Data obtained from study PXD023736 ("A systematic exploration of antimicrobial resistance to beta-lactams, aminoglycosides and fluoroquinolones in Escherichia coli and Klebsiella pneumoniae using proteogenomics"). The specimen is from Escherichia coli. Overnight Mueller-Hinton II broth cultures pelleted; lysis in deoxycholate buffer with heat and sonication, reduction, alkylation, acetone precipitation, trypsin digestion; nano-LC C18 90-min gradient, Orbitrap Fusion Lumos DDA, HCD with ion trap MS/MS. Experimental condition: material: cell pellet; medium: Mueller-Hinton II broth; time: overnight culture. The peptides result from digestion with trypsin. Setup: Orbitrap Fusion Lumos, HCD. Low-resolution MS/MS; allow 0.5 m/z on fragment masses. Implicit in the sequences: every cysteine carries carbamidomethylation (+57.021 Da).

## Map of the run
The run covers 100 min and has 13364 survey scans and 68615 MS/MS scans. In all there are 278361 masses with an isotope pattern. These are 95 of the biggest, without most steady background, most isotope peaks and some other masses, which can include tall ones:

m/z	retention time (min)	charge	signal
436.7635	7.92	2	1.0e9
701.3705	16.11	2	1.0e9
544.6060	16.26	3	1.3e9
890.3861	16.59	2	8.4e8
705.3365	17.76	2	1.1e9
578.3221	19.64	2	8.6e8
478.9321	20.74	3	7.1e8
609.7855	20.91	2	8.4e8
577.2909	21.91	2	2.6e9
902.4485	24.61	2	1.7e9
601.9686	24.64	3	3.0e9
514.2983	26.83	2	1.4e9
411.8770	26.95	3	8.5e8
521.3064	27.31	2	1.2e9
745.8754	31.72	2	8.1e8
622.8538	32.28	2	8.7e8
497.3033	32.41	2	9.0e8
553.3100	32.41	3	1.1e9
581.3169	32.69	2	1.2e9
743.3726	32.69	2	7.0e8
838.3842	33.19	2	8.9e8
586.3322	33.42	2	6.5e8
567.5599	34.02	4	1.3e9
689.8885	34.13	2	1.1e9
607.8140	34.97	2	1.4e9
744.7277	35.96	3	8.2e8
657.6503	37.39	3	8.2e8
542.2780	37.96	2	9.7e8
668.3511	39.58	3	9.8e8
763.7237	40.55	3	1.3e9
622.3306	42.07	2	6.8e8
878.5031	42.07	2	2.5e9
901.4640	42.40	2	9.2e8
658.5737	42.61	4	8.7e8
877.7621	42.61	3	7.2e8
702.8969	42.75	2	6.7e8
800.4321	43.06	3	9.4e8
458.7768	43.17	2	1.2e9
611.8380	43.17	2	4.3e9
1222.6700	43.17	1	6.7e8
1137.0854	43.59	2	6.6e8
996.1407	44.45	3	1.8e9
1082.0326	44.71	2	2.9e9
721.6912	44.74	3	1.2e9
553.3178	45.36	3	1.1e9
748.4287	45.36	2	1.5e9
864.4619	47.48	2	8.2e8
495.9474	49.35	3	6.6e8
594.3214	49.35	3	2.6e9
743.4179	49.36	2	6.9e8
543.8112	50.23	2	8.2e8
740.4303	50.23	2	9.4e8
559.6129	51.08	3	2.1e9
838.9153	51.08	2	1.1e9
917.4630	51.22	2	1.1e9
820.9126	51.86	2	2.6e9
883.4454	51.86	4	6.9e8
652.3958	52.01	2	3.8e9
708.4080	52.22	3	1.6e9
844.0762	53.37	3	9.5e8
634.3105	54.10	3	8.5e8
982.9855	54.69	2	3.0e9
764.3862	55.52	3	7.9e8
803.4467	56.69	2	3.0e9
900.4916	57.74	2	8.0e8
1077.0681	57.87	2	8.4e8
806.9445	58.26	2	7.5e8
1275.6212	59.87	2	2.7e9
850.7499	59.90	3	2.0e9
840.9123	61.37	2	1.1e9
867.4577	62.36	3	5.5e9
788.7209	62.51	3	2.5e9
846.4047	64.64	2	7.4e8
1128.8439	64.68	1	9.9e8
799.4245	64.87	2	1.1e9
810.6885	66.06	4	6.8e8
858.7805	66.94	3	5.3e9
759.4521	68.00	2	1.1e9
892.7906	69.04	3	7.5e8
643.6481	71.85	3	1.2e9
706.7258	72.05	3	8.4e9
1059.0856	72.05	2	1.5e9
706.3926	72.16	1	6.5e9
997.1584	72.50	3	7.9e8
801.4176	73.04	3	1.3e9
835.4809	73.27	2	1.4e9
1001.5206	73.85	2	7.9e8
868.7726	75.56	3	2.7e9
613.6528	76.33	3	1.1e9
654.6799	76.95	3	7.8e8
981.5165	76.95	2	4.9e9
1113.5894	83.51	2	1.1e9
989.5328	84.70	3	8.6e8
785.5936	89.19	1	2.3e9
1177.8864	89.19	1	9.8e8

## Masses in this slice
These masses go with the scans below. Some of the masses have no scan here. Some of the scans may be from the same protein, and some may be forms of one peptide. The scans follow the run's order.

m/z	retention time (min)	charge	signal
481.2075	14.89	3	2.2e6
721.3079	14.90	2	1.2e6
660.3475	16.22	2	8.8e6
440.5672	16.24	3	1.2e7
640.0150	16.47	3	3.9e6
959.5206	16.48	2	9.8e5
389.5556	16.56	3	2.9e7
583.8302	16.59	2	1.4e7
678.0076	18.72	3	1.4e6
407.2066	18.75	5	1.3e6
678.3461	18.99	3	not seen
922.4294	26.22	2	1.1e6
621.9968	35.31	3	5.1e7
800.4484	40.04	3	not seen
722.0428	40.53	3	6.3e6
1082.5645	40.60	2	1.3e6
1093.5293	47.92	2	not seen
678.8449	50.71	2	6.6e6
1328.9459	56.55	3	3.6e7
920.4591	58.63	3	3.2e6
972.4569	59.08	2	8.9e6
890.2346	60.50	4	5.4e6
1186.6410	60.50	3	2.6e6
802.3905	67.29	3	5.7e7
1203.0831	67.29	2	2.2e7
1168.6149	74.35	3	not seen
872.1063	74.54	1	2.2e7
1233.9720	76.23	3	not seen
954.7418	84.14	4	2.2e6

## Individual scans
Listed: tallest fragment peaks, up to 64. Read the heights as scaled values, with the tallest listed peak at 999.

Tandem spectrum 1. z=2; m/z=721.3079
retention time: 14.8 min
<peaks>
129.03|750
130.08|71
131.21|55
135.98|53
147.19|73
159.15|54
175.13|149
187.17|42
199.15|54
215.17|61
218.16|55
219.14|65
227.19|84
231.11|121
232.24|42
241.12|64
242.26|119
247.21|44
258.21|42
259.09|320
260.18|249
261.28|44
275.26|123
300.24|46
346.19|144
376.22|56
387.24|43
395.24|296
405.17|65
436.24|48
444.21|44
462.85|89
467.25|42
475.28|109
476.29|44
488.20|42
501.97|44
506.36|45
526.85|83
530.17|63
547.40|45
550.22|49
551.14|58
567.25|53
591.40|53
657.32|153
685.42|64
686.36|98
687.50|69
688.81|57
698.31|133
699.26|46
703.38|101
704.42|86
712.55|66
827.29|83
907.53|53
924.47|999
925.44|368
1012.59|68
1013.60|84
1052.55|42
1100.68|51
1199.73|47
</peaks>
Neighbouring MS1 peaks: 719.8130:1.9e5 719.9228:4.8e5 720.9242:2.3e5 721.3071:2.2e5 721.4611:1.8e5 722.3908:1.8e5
Fragment matches:
- 175.13: y1 +R
- 395.24: y3 +YG
- 567.25: y5 +GD
- 698.31: y6 +M
- 827.29: y7 +E
- 924.47: y8 +P
- 462.85: y8^2+
- 1052.55: y9 +K
- 526.85: y9^2+
- 259.09: b2 +EE
- 215.17: y2-17
- 550.22: y5-17
- 241.12: b2-18
- 231.11: a2
- 135.98: immonium Y
- 699.26: y6 M+1
- 925.44: y8 M+1
Possible peptides:
  EEMKPEMGDYGR: 0.99

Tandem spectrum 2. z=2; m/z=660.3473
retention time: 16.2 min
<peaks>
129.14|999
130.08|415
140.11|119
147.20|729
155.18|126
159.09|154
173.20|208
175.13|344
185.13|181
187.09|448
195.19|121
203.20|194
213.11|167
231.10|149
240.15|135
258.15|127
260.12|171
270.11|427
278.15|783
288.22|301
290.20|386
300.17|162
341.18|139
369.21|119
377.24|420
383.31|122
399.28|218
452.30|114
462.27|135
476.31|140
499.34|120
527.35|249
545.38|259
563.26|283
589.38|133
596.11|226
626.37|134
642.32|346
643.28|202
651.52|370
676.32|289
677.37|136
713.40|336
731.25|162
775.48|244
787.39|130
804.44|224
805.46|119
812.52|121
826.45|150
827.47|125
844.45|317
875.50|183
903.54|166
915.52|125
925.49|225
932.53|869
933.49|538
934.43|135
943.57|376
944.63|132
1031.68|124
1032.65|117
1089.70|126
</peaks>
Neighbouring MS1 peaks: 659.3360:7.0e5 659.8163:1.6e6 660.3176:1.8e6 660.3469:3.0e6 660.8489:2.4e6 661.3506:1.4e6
Fragment matches:
- 147.20: y1 +K
- 278.15: y2 +M
- 377.24: y3 +V
- 476.31: y4 +V
- 589.38: y5 +L
- 775.48: y7 +DA
- 903.54: y8 +K
- 452.30: y8^2+
- 1032.65: y9 +E
- 1089.70: y10 +G
- 596.11: y11^2+ +T
- 231.10: b2 +ET
- 288.22: b3 +G
- 731.25: b7
- 844.45: b8 +L
- 943.57: b9 +V
- 129.14: y1-18
- 213.11: b2-18
- 270.11: b3-18
- 399.28: b4-18
- 527.35: b5-18
- 642.32: b6-18
- 713.40: b7-18
- 826.45: b8-18
- 925.49: b9-18
- 203.20: a2
- 915.52: a9
- 260.12: a3 or y2-18
- 545.38: b5 or y10^2+
- 651.52: prec-18^2+
- 944.63: b9 M+1
Possible peptides:
  ETGEKDALVVMK: 0.99

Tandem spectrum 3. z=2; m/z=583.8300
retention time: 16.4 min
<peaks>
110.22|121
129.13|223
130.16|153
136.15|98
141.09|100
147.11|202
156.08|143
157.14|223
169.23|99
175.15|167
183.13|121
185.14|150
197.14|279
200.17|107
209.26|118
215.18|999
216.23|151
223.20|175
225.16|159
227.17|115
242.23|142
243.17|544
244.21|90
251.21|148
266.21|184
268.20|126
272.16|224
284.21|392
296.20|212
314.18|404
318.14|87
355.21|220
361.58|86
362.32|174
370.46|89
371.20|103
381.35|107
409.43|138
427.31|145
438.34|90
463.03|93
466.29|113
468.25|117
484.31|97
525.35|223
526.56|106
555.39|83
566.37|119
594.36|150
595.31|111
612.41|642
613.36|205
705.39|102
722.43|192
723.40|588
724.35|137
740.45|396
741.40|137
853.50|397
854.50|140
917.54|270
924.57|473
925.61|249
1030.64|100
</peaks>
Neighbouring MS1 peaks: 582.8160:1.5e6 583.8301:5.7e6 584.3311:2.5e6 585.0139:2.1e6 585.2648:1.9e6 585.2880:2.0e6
Fragment matches:
- 147.11: y1 +K
- 284.21: y2 +H
- 355.21: y3 +A
- 468.25: y4 +L
- 525.35: y5 +G
- 612.41: y6 +S
- 740.45: y7 +Q
- 853.50: y8 +L
- 924.57: y9 +A
- 463.03: y9^2+
- 243.17: b2 +EL
- 314.18: b3 +A
- 427.31: b4 +L
- 555.39: b5 +Q
- 129.13: y1-18
- 266.21: y2-18
- 594.36: y6-18
- 722.43: y7-18
- 723.40: y7-17
- 225.16: b2-18
- 296.20: b3-18
- 215.18: a2
- 110.22: immonium H
- 613.36: y6 M+1
- 724.35: y7-17 M+1
- 741.40: y7 M+1
- 854.50: y8 M+1
- 925.61: y9 M+1
Possible peptides:
  ELALQSGLAHK: 0.99

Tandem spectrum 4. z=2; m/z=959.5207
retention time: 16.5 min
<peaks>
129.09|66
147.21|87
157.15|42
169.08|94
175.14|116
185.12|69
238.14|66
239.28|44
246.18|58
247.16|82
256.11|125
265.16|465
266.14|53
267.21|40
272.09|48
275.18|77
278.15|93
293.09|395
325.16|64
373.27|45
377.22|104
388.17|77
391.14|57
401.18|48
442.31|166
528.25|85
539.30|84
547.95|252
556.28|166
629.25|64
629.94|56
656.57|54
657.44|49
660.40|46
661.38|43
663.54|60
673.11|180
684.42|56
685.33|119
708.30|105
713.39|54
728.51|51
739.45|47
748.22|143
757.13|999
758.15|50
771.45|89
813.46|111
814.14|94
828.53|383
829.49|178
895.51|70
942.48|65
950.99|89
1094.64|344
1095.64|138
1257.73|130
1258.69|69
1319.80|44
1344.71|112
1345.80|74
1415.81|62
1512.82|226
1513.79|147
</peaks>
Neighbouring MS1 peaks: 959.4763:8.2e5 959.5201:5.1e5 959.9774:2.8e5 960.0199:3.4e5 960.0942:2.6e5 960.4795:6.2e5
Against scan 2, this peptide measures about 598.35 Da heavier. Shared peaks include scan 2's y1, y2 and y3.
Fragment matches:
- 147.21: y1 +K
- 278.15: y2 +M
- 377.22: y3 +V
- 660.40: y6 +ALV
- 1319.80: y12
- 185.12: b2 +LA
- 272.09: b3 +S
- 728.51: b7
- 629.94: b12^2+
- 771.45: b15^2+ +ALV
- 129.09: y1-18
- 325.16: b4-18
- 157.15: a2
Possible peptides:
  LASAQKETGEKDALVVMK: 0.99

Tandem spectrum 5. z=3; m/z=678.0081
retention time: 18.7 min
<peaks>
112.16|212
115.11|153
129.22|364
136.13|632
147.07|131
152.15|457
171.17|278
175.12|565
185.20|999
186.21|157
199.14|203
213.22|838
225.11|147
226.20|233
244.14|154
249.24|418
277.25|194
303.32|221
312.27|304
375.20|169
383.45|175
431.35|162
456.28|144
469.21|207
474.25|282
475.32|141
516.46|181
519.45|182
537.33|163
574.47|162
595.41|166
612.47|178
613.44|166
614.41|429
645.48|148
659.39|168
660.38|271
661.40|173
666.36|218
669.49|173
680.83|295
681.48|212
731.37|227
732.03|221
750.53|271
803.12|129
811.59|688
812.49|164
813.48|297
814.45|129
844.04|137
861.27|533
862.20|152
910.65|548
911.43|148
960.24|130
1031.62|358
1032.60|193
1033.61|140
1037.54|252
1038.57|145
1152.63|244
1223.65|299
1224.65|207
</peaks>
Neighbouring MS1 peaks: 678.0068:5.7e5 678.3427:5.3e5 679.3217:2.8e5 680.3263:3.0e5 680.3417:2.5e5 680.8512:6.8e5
Fragment matches:
- 175.12: y1 +R
- 303.32: y2 +K
- 152.15: y2^2+
- 537.33: y4 +YA
- 666.36: y5 +E
- 813.48: y6 +F
- 1037.54: y8 +SH
- 519.45: y8^2+
- 1152.63: y9 +D
- 1223.65: y10 +A
- 612.47: y10^2+
- 680.83: y11^2+ +H
- 731.37: y12^2+ +T
- 811.59: y13^2+ +C
- 861.27: y14^2+ +V
- 574.47: y14^3+
- 910.65: y15^2+ +V
- 960.24: y16^2+ +V
- 213.22: b2 +LV
- 312.27: b3 +V
- 185.20: a2
- 136.13: immonium Y
- 814.45: y6 M+1
- 1038.57: y8 M+1
- 1224.65: y10 M+1
Possible peptides:
  LVVVCTHADSHFEYAKR: 0.99

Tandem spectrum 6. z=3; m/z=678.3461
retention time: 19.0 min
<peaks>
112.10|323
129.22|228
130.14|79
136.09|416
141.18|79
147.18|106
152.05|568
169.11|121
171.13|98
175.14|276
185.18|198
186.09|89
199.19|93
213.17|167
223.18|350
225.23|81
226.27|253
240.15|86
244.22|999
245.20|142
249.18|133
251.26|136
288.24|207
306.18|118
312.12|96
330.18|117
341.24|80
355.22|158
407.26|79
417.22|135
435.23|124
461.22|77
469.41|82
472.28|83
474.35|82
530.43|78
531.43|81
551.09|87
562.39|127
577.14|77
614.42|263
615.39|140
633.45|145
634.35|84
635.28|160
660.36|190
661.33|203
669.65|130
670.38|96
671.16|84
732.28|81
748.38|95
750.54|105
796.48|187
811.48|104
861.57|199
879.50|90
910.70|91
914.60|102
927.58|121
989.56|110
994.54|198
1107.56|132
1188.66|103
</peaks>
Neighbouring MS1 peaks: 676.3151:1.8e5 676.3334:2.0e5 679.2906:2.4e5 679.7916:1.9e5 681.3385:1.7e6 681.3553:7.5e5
Fragment matches:
- 147.18: y1 +K
- 661.33: y5
- 633.45: y10^2+
- 732.28: y12^2+ +TP
- 796.48: y14^2+ +GA
- 531.43: y14^3+
- 171.13: b2 +LG
- 244.22: y2-18
Possible peptides:
  LGRDGATPHPRITHFDDK: 0.75

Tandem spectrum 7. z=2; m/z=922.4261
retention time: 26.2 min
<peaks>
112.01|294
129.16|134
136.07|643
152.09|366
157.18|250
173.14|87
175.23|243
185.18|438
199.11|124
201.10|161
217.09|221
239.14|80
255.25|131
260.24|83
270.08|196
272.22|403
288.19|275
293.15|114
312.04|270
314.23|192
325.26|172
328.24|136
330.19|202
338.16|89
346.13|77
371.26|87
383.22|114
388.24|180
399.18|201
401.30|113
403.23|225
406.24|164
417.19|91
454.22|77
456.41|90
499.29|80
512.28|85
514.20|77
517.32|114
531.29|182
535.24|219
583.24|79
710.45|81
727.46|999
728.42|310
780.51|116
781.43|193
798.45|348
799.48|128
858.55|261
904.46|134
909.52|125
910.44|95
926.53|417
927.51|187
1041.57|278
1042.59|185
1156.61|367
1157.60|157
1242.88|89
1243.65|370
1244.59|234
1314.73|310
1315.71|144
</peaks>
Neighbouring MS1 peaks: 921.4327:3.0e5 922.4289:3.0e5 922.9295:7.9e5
Fragment matches:
- 175.23: y1 +R
- 272.22: y2 +P
- 403.23: y3 +M
- 531.29: y4 +Q
- 727.46: y6 +PV
- 798.45: y7 +A
- 926.53: y8 +Q
- 1041.57: y9 +D
- 1156.61: y10 +N(+0.98)
- 1243.65: y11 +S
- 1314.73: y12 +A
- 185.18: b2 +LA
- 314.23: b3 +E
- 401.30: b4 +S
- 255.25: y2-17
- 514.20: y4-17
- 710.45: y6-17
- 780.51: y7-18
- 781.43: y7-17
- 909.52: y8-17
- 383.22: b4-18
- 512.28: b5-18
- 583.24: b6-18
- 157.18: a2 or y1-18
- 728.42: y6 M+1
- 799.48: y7 M+1
- 927.51: y8 M+1
- 1042.59: y9 M+1
- 1157.60: y10 M+1
- 1244.59: y11 M+1
- 1315.71: y12 M+1
Possible peptides:
  LAESEASN(+0.98)DQAPVQMPR: 0.65
  LAESEASNDQ(+0.98)APVQMPR: 0.30
Localization is not certain.

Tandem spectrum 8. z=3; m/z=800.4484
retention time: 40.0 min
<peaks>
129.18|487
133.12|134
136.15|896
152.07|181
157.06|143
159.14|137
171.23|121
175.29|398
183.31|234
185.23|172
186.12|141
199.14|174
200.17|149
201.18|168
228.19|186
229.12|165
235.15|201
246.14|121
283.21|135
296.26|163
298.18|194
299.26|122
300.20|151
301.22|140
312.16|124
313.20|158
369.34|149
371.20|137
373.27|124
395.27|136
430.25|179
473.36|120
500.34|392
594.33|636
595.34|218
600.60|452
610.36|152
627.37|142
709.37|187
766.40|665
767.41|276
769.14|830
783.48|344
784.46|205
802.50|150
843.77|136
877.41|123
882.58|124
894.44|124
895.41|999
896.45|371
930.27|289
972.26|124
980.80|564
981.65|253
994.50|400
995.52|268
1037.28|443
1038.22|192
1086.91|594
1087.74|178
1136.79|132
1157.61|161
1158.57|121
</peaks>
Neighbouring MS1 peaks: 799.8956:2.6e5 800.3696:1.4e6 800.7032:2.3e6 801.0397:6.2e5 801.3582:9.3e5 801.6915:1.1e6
Fragment matches:
- 175.29: y1 +R
- 373.27: y3 +PT
- 600.60: y10^2+
- 894.44: y15^2+
- 930.27: y16^2+ +A
- 980.80: y17^2+ +T
- 1037.28: y18^2+ +I
- 1086.91: y19^2+ +V
- 228.19: b2 +KV
- 766.40: b14^2+
- 157.06: y1-18
- 594.33: b6-18
- 595.34: b6-18 M+1
Possible peptides:
  KVVITATQMLDSMIKNPRPTR: 0.99

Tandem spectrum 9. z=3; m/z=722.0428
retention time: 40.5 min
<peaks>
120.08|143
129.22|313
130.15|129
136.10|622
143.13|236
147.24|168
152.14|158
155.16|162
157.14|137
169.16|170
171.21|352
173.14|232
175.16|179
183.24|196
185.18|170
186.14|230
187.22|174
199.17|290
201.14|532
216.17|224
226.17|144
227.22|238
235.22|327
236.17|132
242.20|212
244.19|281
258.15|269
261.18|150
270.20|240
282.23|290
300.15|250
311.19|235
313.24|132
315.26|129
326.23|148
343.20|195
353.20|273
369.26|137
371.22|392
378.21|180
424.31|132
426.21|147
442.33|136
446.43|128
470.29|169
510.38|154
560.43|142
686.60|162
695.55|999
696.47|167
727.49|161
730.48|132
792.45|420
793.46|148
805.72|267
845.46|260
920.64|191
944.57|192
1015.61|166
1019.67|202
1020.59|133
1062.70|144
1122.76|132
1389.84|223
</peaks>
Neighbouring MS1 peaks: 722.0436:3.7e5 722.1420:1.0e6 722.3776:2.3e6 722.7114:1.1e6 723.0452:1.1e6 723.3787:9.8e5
Fragment matches:
- 147.24: y1 +K
- 378.21: y4 +SSG
- 792.45: y8
- 920.64: y9 +K
- 1019.67: y10 +V
- 510.38: y10^2+
- 1389.84: y13 +PCI
- 695.55: y13^2+
- 805.72: y15^2+ +GY
- 201.14: b2 +EA
- 300.15: b3 +V
- 371.22: b4 +A
- 442.33: b5 +A
- 129.22: y1-18
- 282.23: b3-18
- 353.20: b4-18
- 424.31: b5-18
- 173.14: a2
- 343.20: a4
- 186.14: y2-18 or b4^2+
- 136.10: immonium Y
- 793.46: y8 M+1
- 1020.59: y10 M+1
Possible peptides:
  EAVAAIGYPCIVKPVMSSSGK: 0.99

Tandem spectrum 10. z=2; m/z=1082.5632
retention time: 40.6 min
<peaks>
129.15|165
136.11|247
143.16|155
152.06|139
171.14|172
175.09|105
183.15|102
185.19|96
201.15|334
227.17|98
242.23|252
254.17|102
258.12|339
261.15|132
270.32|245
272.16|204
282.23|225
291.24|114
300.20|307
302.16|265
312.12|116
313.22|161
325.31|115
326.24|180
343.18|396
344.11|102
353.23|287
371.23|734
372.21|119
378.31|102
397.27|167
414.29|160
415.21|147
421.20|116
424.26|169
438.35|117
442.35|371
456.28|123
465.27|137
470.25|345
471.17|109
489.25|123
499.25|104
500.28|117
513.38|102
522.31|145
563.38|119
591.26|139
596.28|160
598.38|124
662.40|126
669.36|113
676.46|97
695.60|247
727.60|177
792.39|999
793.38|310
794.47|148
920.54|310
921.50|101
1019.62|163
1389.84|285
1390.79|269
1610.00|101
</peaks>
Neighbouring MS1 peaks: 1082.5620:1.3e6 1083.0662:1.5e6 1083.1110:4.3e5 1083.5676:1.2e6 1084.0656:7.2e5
Same neutral mass as scan 9, at another charge and at about the same time. The peaks in common include scan 9's b4, b5, y4, y8, y9, y10, y13 and y13^2+.
Fragment matches:
- 291.24: y3 +SGK
- 378.31: y4 +S
- 465.27: y5 +S
- 596.28: y6 +M
- 792.39: y8 +PV
- 920.54: y9 +K
- 1019.62: y10 +V
- 1389.84: y13 +PCI
- 695.60: y13^2+
- 1610.00: y15 +GY
- 201.15: b2 +EA
- 300.20: b3 +V
- 371.23: b4 +A
- 442.35: b5 +A
- 129.15: y1-18
- 183.15: b2-18
- 282.23: b3-18
- 353.23: b4-18
- 424.26: b5-18
- 272.16: a3
- 343.18: a4
- 414.29: a5
- 136.11: immonium Y
- 372.21: b4 M+1
- 793.38: y8 M+1
- 921.50: y9 M+1
- 1390.79: y13 M+1
Possible peptides:
  EAVAAIGYPCIVKPVMSSSGK: 0.99

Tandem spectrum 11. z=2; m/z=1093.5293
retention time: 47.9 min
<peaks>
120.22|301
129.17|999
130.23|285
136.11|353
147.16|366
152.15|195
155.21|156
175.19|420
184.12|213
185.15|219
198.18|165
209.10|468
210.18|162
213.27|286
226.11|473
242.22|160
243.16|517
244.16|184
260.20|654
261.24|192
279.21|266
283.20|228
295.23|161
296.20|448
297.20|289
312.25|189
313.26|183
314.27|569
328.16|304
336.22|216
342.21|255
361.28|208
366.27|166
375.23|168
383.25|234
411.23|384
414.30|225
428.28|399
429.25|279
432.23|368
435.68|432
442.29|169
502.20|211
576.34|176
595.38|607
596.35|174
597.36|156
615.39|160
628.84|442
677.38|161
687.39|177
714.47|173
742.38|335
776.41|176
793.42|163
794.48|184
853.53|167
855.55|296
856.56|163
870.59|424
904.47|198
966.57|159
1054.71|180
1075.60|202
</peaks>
Fragment matches:
- 147.16: y1 +K
- 260.20: y2 +L
- 375.23: y3 +D
- 432.23: y4 +G
- 595.38: y5 +Y
- 742.38: y6 +F
- 855.55: y7 +L
- 1054.71: y9 +AQ
- 243.16: b2 +NK
- 314.27: b3 +A
- 428.28: b4 +N
- 129.17: y1-18
- 242.22: y2-18
- 414.30: y4-18
- 966.57: y8-17
- 226.11: b2-17
- 296.20: b3-18
- 411.23: b4-17
- 120.22: immonium F
- 136.11: immonium Y
- 596.35: y5 M+1
Possible peptides:
  NKANPDDTFEAQLFYGDLK: 0.99

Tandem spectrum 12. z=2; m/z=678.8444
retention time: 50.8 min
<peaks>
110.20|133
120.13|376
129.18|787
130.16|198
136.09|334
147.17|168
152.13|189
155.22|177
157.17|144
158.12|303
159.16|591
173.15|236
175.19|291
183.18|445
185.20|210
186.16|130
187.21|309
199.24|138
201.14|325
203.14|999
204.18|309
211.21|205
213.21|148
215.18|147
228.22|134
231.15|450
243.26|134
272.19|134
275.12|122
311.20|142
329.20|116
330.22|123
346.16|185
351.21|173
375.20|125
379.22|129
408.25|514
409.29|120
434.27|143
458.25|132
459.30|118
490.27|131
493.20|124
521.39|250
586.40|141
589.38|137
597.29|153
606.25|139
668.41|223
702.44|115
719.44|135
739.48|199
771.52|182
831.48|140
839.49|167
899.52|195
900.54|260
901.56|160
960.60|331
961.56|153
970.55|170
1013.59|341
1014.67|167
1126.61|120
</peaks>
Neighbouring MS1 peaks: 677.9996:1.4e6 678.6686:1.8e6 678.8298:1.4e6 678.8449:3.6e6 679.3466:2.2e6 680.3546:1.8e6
Fragment matches:
- 147.17: y1 +K
- 351.21: y3 +FG
- 408.25: y4 +G
- 521.39: y5 +I
- 668.41: y6 +F
- 739.48: y7 +A
- 899.52: y8 +C
- 1013.59: y9 +N
- 1126.61: y10 +I
- 231.15: b2 +MV
- 458.25: b4 +IN
- 129.18: y1-18
- 213.21: b2-18
- 203.14: a2
- 120.13: immonium F
- 409.29: y4 M+1
- 1014.67: y9 M+1
Possible peptides:
  MVINCAFIGFGK: 0.99

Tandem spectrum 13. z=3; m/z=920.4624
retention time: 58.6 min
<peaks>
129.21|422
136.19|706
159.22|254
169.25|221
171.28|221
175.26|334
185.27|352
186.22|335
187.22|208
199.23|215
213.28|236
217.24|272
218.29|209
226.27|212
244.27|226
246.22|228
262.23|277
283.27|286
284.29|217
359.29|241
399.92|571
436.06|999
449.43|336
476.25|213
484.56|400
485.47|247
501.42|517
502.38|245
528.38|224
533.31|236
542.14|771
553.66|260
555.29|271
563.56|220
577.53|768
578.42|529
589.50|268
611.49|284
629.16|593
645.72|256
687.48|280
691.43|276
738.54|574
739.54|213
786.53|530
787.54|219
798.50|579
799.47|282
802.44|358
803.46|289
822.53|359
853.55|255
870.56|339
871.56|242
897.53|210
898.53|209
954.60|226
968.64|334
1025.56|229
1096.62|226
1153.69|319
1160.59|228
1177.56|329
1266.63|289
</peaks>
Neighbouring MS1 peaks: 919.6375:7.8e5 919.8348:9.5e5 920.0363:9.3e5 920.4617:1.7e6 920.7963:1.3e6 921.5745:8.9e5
Fragment matches:
- 218.29: y2 +AK
- 246.22: y5^2+ +GES
- 578.42: y6 +S
- 691.43: y7 +L
- 822.53: y8 +M
- 199.23: b2 +PT
- 555.29: b5 +RAE
- 798.50: b8 +AGD
- 399.92: b8^2+
- 897.53: b9 +V
- 449.43: b9^2+
- 968.64: b10 +A
- 542.14: b11^2+ +N
- 1153.69: b12 +A
- 577.53: b12^2+
- 1266.63: b13 +I
- 129.21: y1-18
- 171.28: a2
- 799.47: b8 M+1
Possible peptides:
  PTRAEAGDVANAILDGTDAVMLSGESAK: 0.90

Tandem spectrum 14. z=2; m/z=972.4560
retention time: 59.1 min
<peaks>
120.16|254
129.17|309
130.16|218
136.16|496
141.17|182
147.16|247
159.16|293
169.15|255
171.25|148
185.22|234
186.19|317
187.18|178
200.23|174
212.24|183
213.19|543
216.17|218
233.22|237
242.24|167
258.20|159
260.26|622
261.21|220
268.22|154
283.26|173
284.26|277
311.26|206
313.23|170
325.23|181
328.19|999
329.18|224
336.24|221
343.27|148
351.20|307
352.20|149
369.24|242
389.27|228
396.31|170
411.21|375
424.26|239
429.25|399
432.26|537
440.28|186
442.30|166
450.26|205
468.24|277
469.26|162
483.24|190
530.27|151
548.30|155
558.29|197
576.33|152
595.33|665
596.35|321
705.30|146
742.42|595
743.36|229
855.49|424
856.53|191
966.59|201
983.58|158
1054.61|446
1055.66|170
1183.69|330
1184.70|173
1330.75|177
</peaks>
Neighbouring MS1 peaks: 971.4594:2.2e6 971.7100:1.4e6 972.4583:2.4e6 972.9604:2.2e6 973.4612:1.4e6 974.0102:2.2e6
Relative to scan 11, this peptide measures about 242.15 Da lighter. The peaks in common include that scan's y1, y2, y4, y5, y6, y7 and y9. Moved by the same mass: scan 11's b4 to 186.19 (b2 here).
Fragment matches:
- 147.16: y1 +K
- 260.26: y2 +L
- 432.26: y4 +GD
- 595.33: y5 +Y
- 742.42: y6 +F
- 855.49: y7 +L
- 983.58: y8 +Q
- 1054.61: y9 +A
- 1183.69: y10 +E
- 1330.75: y11 +F
- 186.19: b2 +AN
- 283.26: b3 +P
- 129.17: y1-18
- 242.24: y2-18
- 169.15: b2-17
- 120.16: immonium F
- 136.16: immonium Y
- 596.35: y5 M+1
- 856.53: y7 M+1
- 1055.66: y9 M+1
- 1184.70: y10 M+1
Possible peptides:
  ANPDDTFEAQLFYGDLK: 0.99

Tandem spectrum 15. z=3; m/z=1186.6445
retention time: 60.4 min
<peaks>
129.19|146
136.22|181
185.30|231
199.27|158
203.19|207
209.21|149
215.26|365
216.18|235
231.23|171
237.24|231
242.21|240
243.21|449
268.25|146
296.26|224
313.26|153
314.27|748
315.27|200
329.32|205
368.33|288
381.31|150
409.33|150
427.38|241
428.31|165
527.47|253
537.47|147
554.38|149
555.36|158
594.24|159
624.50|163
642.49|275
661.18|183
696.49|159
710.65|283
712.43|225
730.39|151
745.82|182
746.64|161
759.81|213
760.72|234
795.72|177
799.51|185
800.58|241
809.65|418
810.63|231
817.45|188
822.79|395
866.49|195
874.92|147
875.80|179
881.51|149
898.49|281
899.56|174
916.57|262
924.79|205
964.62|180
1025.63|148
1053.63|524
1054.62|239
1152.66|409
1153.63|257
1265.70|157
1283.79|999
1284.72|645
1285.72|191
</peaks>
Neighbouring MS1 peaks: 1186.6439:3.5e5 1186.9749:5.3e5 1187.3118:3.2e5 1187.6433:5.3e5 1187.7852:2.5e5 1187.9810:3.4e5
Against scan 3, the neutral mass is about 2391.27 Da heavier. Shared peaks include scan 3's b2, b3, b4 and b5.
Fragment matches:
- 231.23: y2 +VL
- 368.33: y3 +H
- 554.38: y5 +SV
- 313.26: y6^2+ +A
- 1283.79: y13
- 243.21: b2 +EL
- 314.27: b3 +A
- 427.38: b4 +L
- 555.36: b5 +Q
- 642.49: b6 +S
- 661.18: b13^2+
- 710.65: b14^2+ +V
- 809.65: b16^2+ +VV
- 924.79: b18^2+ +MV
- 1025.63: y10-17
- 1265.70: y13-18
- 296.26: b3-18
- 409.33: b4-18
- 624.50: b6-18
- 215.26: a2
- 1284.72: y13 M+1
Possible peptides:
  ELALQSGLAHKGDVVVMVSGALVPSGTTNTASVHVL: 0.90

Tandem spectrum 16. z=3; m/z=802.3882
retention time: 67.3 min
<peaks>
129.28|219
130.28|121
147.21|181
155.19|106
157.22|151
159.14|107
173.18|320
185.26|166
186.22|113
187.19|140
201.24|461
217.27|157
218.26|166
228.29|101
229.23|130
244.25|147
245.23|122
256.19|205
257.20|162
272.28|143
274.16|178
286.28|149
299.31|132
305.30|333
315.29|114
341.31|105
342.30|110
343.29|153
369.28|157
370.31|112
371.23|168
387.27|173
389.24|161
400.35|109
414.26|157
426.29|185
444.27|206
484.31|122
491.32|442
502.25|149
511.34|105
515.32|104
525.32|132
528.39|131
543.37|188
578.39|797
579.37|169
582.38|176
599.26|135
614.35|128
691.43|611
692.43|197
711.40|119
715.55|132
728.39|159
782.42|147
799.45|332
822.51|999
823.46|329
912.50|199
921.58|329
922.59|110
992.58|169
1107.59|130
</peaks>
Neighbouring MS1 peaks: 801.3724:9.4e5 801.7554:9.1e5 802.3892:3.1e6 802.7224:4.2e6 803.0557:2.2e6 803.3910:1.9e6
Against scan 13, the neutral mass is about 354.22 Da lighter. Recurring here: scan 13's y2, y6, y7 and y8. Shifted by that mass: scan 13's b5 to 201.24 (b2 here), b8 to 444.27 (b5 here), b9 to 543.37 (b6 here), b10 to 614.35 (b7 here), b12 to 799.45 (b9 here).
Fragment matches:
- 147.21: y1 +K
- 218.26: y2 +A
- 305.30: y3 +S
- 491.32: y5 +GE
- 578.39: y6 +S
- 691.43: y7 +L
- 822.51: y8 +M
- 921.58: y9 +V
- 992.58: y10 +A
- 1107.59: y11 +D
- 201.24: b2 +AE
- 272.28: b3 +A
- 444.27: b5 +GD
- 543.37: b6 +V
- 614.35: b7 +A
- 728.39: b8 +N
- 799.45: b9 +A
- 912.50: b10 +I
- 426.29: b5-18
- 525.32: b6-18
- 711.40: b8-17
- 782.42: b9-17
- 173.18: a2
- 244.25: a3
- 515.32: a6
- 579.37: y6 M+1
- 692.43: y7 M+1
- 823.46: y8 M+1
- 922.59: y9 M+1
Possible peptides:
  AEAGDVANAILDGTDAVMLSGESAK: 0.99

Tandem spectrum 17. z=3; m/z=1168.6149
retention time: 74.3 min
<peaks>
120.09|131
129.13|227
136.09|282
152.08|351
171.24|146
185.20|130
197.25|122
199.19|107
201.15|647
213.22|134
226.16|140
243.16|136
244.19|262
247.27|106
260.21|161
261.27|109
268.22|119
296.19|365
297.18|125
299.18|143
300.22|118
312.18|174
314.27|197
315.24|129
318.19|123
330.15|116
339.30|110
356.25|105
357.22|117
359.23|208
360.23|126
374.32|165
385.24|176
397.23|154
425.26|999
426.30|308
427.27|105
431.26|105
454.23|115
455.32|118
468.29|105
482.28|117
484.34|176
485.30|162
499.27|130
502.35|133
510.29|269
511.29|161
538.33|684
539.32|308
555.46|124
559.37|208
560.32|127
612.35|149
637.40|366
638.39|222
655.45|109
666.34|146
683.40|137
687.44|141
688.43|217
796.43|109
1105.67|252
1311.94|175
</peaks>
Fragment matches:
- 374.32: y4
- 502.35: y5 +Q
- 559.37: y6 +G
- 687.44: y7 +K
- 296.19: b3 +(-17.03)-QIA
- 425.26: b4 +E
- 538.33: b5 +I
- 637.40: b6 +V
- 129.13: y1-18
- 356.25: y4-18
- 357.22: y4-17
- 484.34: y5-18
- 197.25: a2
- 268.22: a3
- 397.23: a4
- 510.29: a5
- 120.09: immonium F
- 426.30: b4 M+1
- 539.32: b5 M+1
Possible peptides:
  (-17.03)-QIAEIVFVPTGENLAIIEHTDVDESLKGQGIGK: 0.90

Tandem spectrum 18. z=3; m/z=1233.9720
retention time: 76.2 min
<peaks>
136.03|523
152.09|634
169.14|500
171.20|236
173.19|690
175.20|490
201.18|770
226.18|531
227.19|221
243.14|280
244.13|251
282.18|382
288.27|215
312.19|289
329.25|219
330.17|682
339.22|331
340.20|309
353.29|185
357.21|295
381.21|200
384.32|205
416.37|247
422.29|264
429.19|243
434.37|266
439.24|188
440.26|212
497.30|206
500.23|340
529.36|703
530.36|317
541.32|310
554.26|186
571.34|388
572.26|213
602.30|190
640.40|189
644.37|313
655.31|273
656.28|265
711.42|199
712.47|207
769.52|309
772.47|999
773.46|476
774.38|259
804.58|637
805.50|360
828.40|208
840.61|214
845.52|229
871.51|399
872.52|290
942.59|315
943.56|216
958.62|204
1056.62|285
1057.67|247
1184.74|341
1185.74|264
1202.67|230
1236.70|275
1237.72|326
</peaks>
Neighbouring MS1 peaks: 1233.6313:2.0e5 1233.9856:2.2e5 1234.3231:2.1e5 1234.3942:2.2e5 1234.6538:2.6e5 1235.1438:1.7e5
Fragment matches:
- 175.20: y1 +R
- 288.27: y2 +I
- 416.37: y3 +Q
- 529.36: y4 +L
- 644.37: y5 +D
- 772.47: y7 +GA
- 871.51: y8 +V
- 942.59: y9 +A
- 1056.62: y10 +N
- 1184.74: y11 +Q
- 1202.67: y22^2+
- 845.52: b9
- 958.62: b10 +I
- 429.19: b4-17
- 500.23: b5-17
- 828.40: b9-17
- 136.03: immonium Y
- 530.36: y4 M+1
- 773.46: y7 M+1
- 943.56: y9 M+1
- 1185.74: y11 M+1
Possible peptides:
  QYGPAASAVILPQLTSQN(+0.98)VTFDNVQNAVGADLQIR: 0.25
  QYGPAASAVILPQLTSQNVTFDN(+0.98)VQNAVGADLQIR: 0.20
  QYGPAASAVILPQLTSQNVTFDNVQN(+0.98)AVGADLQIR: 0.15
  QYGPAASAVILPQLTSQNVTFDNVQ(+0.98)NAVGADLQIR: 0.10
Localization is not certain.

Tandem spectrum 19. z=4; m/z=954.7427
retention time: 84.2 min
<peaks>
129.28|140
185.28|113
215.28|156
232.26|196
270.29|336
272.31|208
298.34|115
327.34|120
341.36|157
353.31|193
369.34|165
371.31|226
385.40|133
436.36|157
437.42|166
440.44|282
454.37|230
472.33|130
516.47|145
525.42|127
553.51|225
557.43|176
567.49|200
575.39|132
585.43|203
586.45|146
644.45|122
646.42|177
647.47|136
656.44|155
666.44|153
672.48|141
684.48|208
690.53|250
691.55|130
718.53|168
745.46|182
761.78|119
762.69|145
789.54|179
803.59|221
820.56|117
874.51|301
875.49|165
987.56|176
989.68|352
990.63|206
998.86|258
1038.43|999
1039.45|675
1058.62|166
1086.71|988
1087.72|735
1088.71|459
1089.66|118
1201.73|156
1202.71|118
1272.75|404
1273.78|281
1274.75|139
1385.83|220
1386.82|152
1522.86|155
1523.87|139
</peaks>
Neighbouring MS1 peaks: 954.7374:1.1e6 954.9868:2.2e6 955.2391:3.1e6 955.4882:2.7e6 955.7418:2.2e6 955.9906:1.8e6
Fragment matches:
- 272.31: y2 +PR
- 385.40: y3 +L
- 516.47: y4 +M
- 647.47: y5 +M
- 718.53: y6 +A
- 789.54: y7 +A
- 989.68: y9 +SL
- 1086.71: y10 +P
- 1201.73: y11 +D
- 1272.75: y12 +A
- 1385.83: y13 +I
- 1522.86: y14 +H
- 1038.43: y20^2+
- 232.26: b2 +AC
- 575.39: b5 +LDD
- 646.42: b6 +A
- 745.46: b7 +V
- 874.51: b8 +E
- 987.56: b9 +L
- 1058.62: b10 +A
- 327.34: b3-18
- 875.49: b8 M+1
- 990.63: y9 M+1
- 1202.71: y11 M+1
- 1273.78: y12 M+1
- 1386.82: y13 M+1
- 1523.87: y14 M+1
Possible peptides:
  ACLDDAVELAPGDTTLVPTGLAIHIADPSLAAMMLPR: 0.99

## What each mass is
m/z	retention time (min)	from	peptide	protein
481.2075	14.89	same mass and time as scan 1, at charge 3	EEMKPEMGDYGR	yhhX
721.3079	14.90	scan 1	EEMKPEMGDYGR	yhhX
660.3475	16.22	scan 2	ETGEKDALVVMK	accD
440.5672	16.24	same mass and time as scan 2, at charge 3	ETGEKDALVVMK	accD
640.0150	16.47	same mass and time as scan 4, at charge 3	LASAQKETGEKDALVVMK	accD
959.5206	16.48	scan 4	LASAQKETGEKDALVVMK	accD
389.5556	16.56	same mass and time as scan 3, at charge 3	ELALQSGLAHK	pykF
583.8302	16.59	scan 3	ELALQSGLAHK	pykF
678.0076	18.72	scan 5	LVVVCTHADSHFEYAKR	yhhX
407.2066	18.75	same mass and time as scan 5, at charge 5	LVVVCTHADSHFEYAKR	yhhX
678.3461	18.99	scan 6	LGRDGATPHPRITHFDDK (uncertain)	-
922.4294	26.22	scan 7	LAESEASN(+0.98)DQAPVQMPR (site uncertain)	zapG
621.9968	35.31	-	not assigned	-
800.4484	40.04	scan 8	KVVITATQMLDSMIKNPRPTR	pykF
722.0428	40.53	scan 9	EAVAAIGYPCIVKPVMSSSGK	purT
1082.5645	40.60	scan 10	EAVAAIGYPCIVKPVMSSSGK	purT
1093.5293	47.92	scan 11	NKANPDDTFEAQLFYGDLK	yhhX
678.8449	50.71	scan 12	MVINCAFIGFGK	yhhX
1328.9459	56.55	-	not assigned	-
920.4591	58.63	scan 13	PTRAEAGDVANAILDGTDAVMLSGESAK	pykF
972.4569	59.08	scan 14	ANPDDTFEAQLFYGDLK	yhhX
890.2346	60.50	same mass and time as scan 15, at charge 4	ELALQSGLAHKGDVVVMVSGALVPSGTTNTASVHVL	pykF
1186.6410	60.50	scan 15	ELALQSGLAHKGDVVVMVSGALVPSGTTNTASVHVL	pykF
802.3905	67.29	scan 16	AEAGDVANAILDGTDAVMLSGESAK	pykF
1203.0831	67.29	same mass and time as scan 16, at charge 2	AEAGDVANAILDGTDAVMLSGESAK	pykF
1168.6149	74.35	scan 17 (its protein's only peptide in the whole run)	(-17.03)-QIAEIVFVPTGENLAIIEHTDVDESLKGQGIGK	yjdJ (rests on one peptide)
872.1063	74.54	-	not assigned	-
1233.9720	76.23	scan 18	QYGPAASAVILPQLTSQN(+0.98)VTFDNVQNAVGADLQIR (only a guess)	purT, if the peptide is right
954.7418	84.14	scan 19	ACLDDAVELAPGDTTLVPTGLAIHIADPSLAAMMLPR	dut

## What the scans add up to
- Scans 1, 5, 11, 12 and 14: 5 peptides of Uncharacterized oxidoreductase YhhX (yhhX, P46853). These scans cover residues 1-12, 68-84, 202-220 and 289-300 of its 345 residues.
- Scans 2 and 4: 2 peptides of Acetyl-coenzyme A carboxylase carboxyl transferase subunit beta (accD, P0A9Q6). These scans cover residues 95-112 of its 304 residues.
- Scans 3, 8, 13, 15 and 16: 5 peptides of Pyruvate kinase I (pykF, P0AD62). These scans cover residues 272-317 and 435-470 of its 470 residues.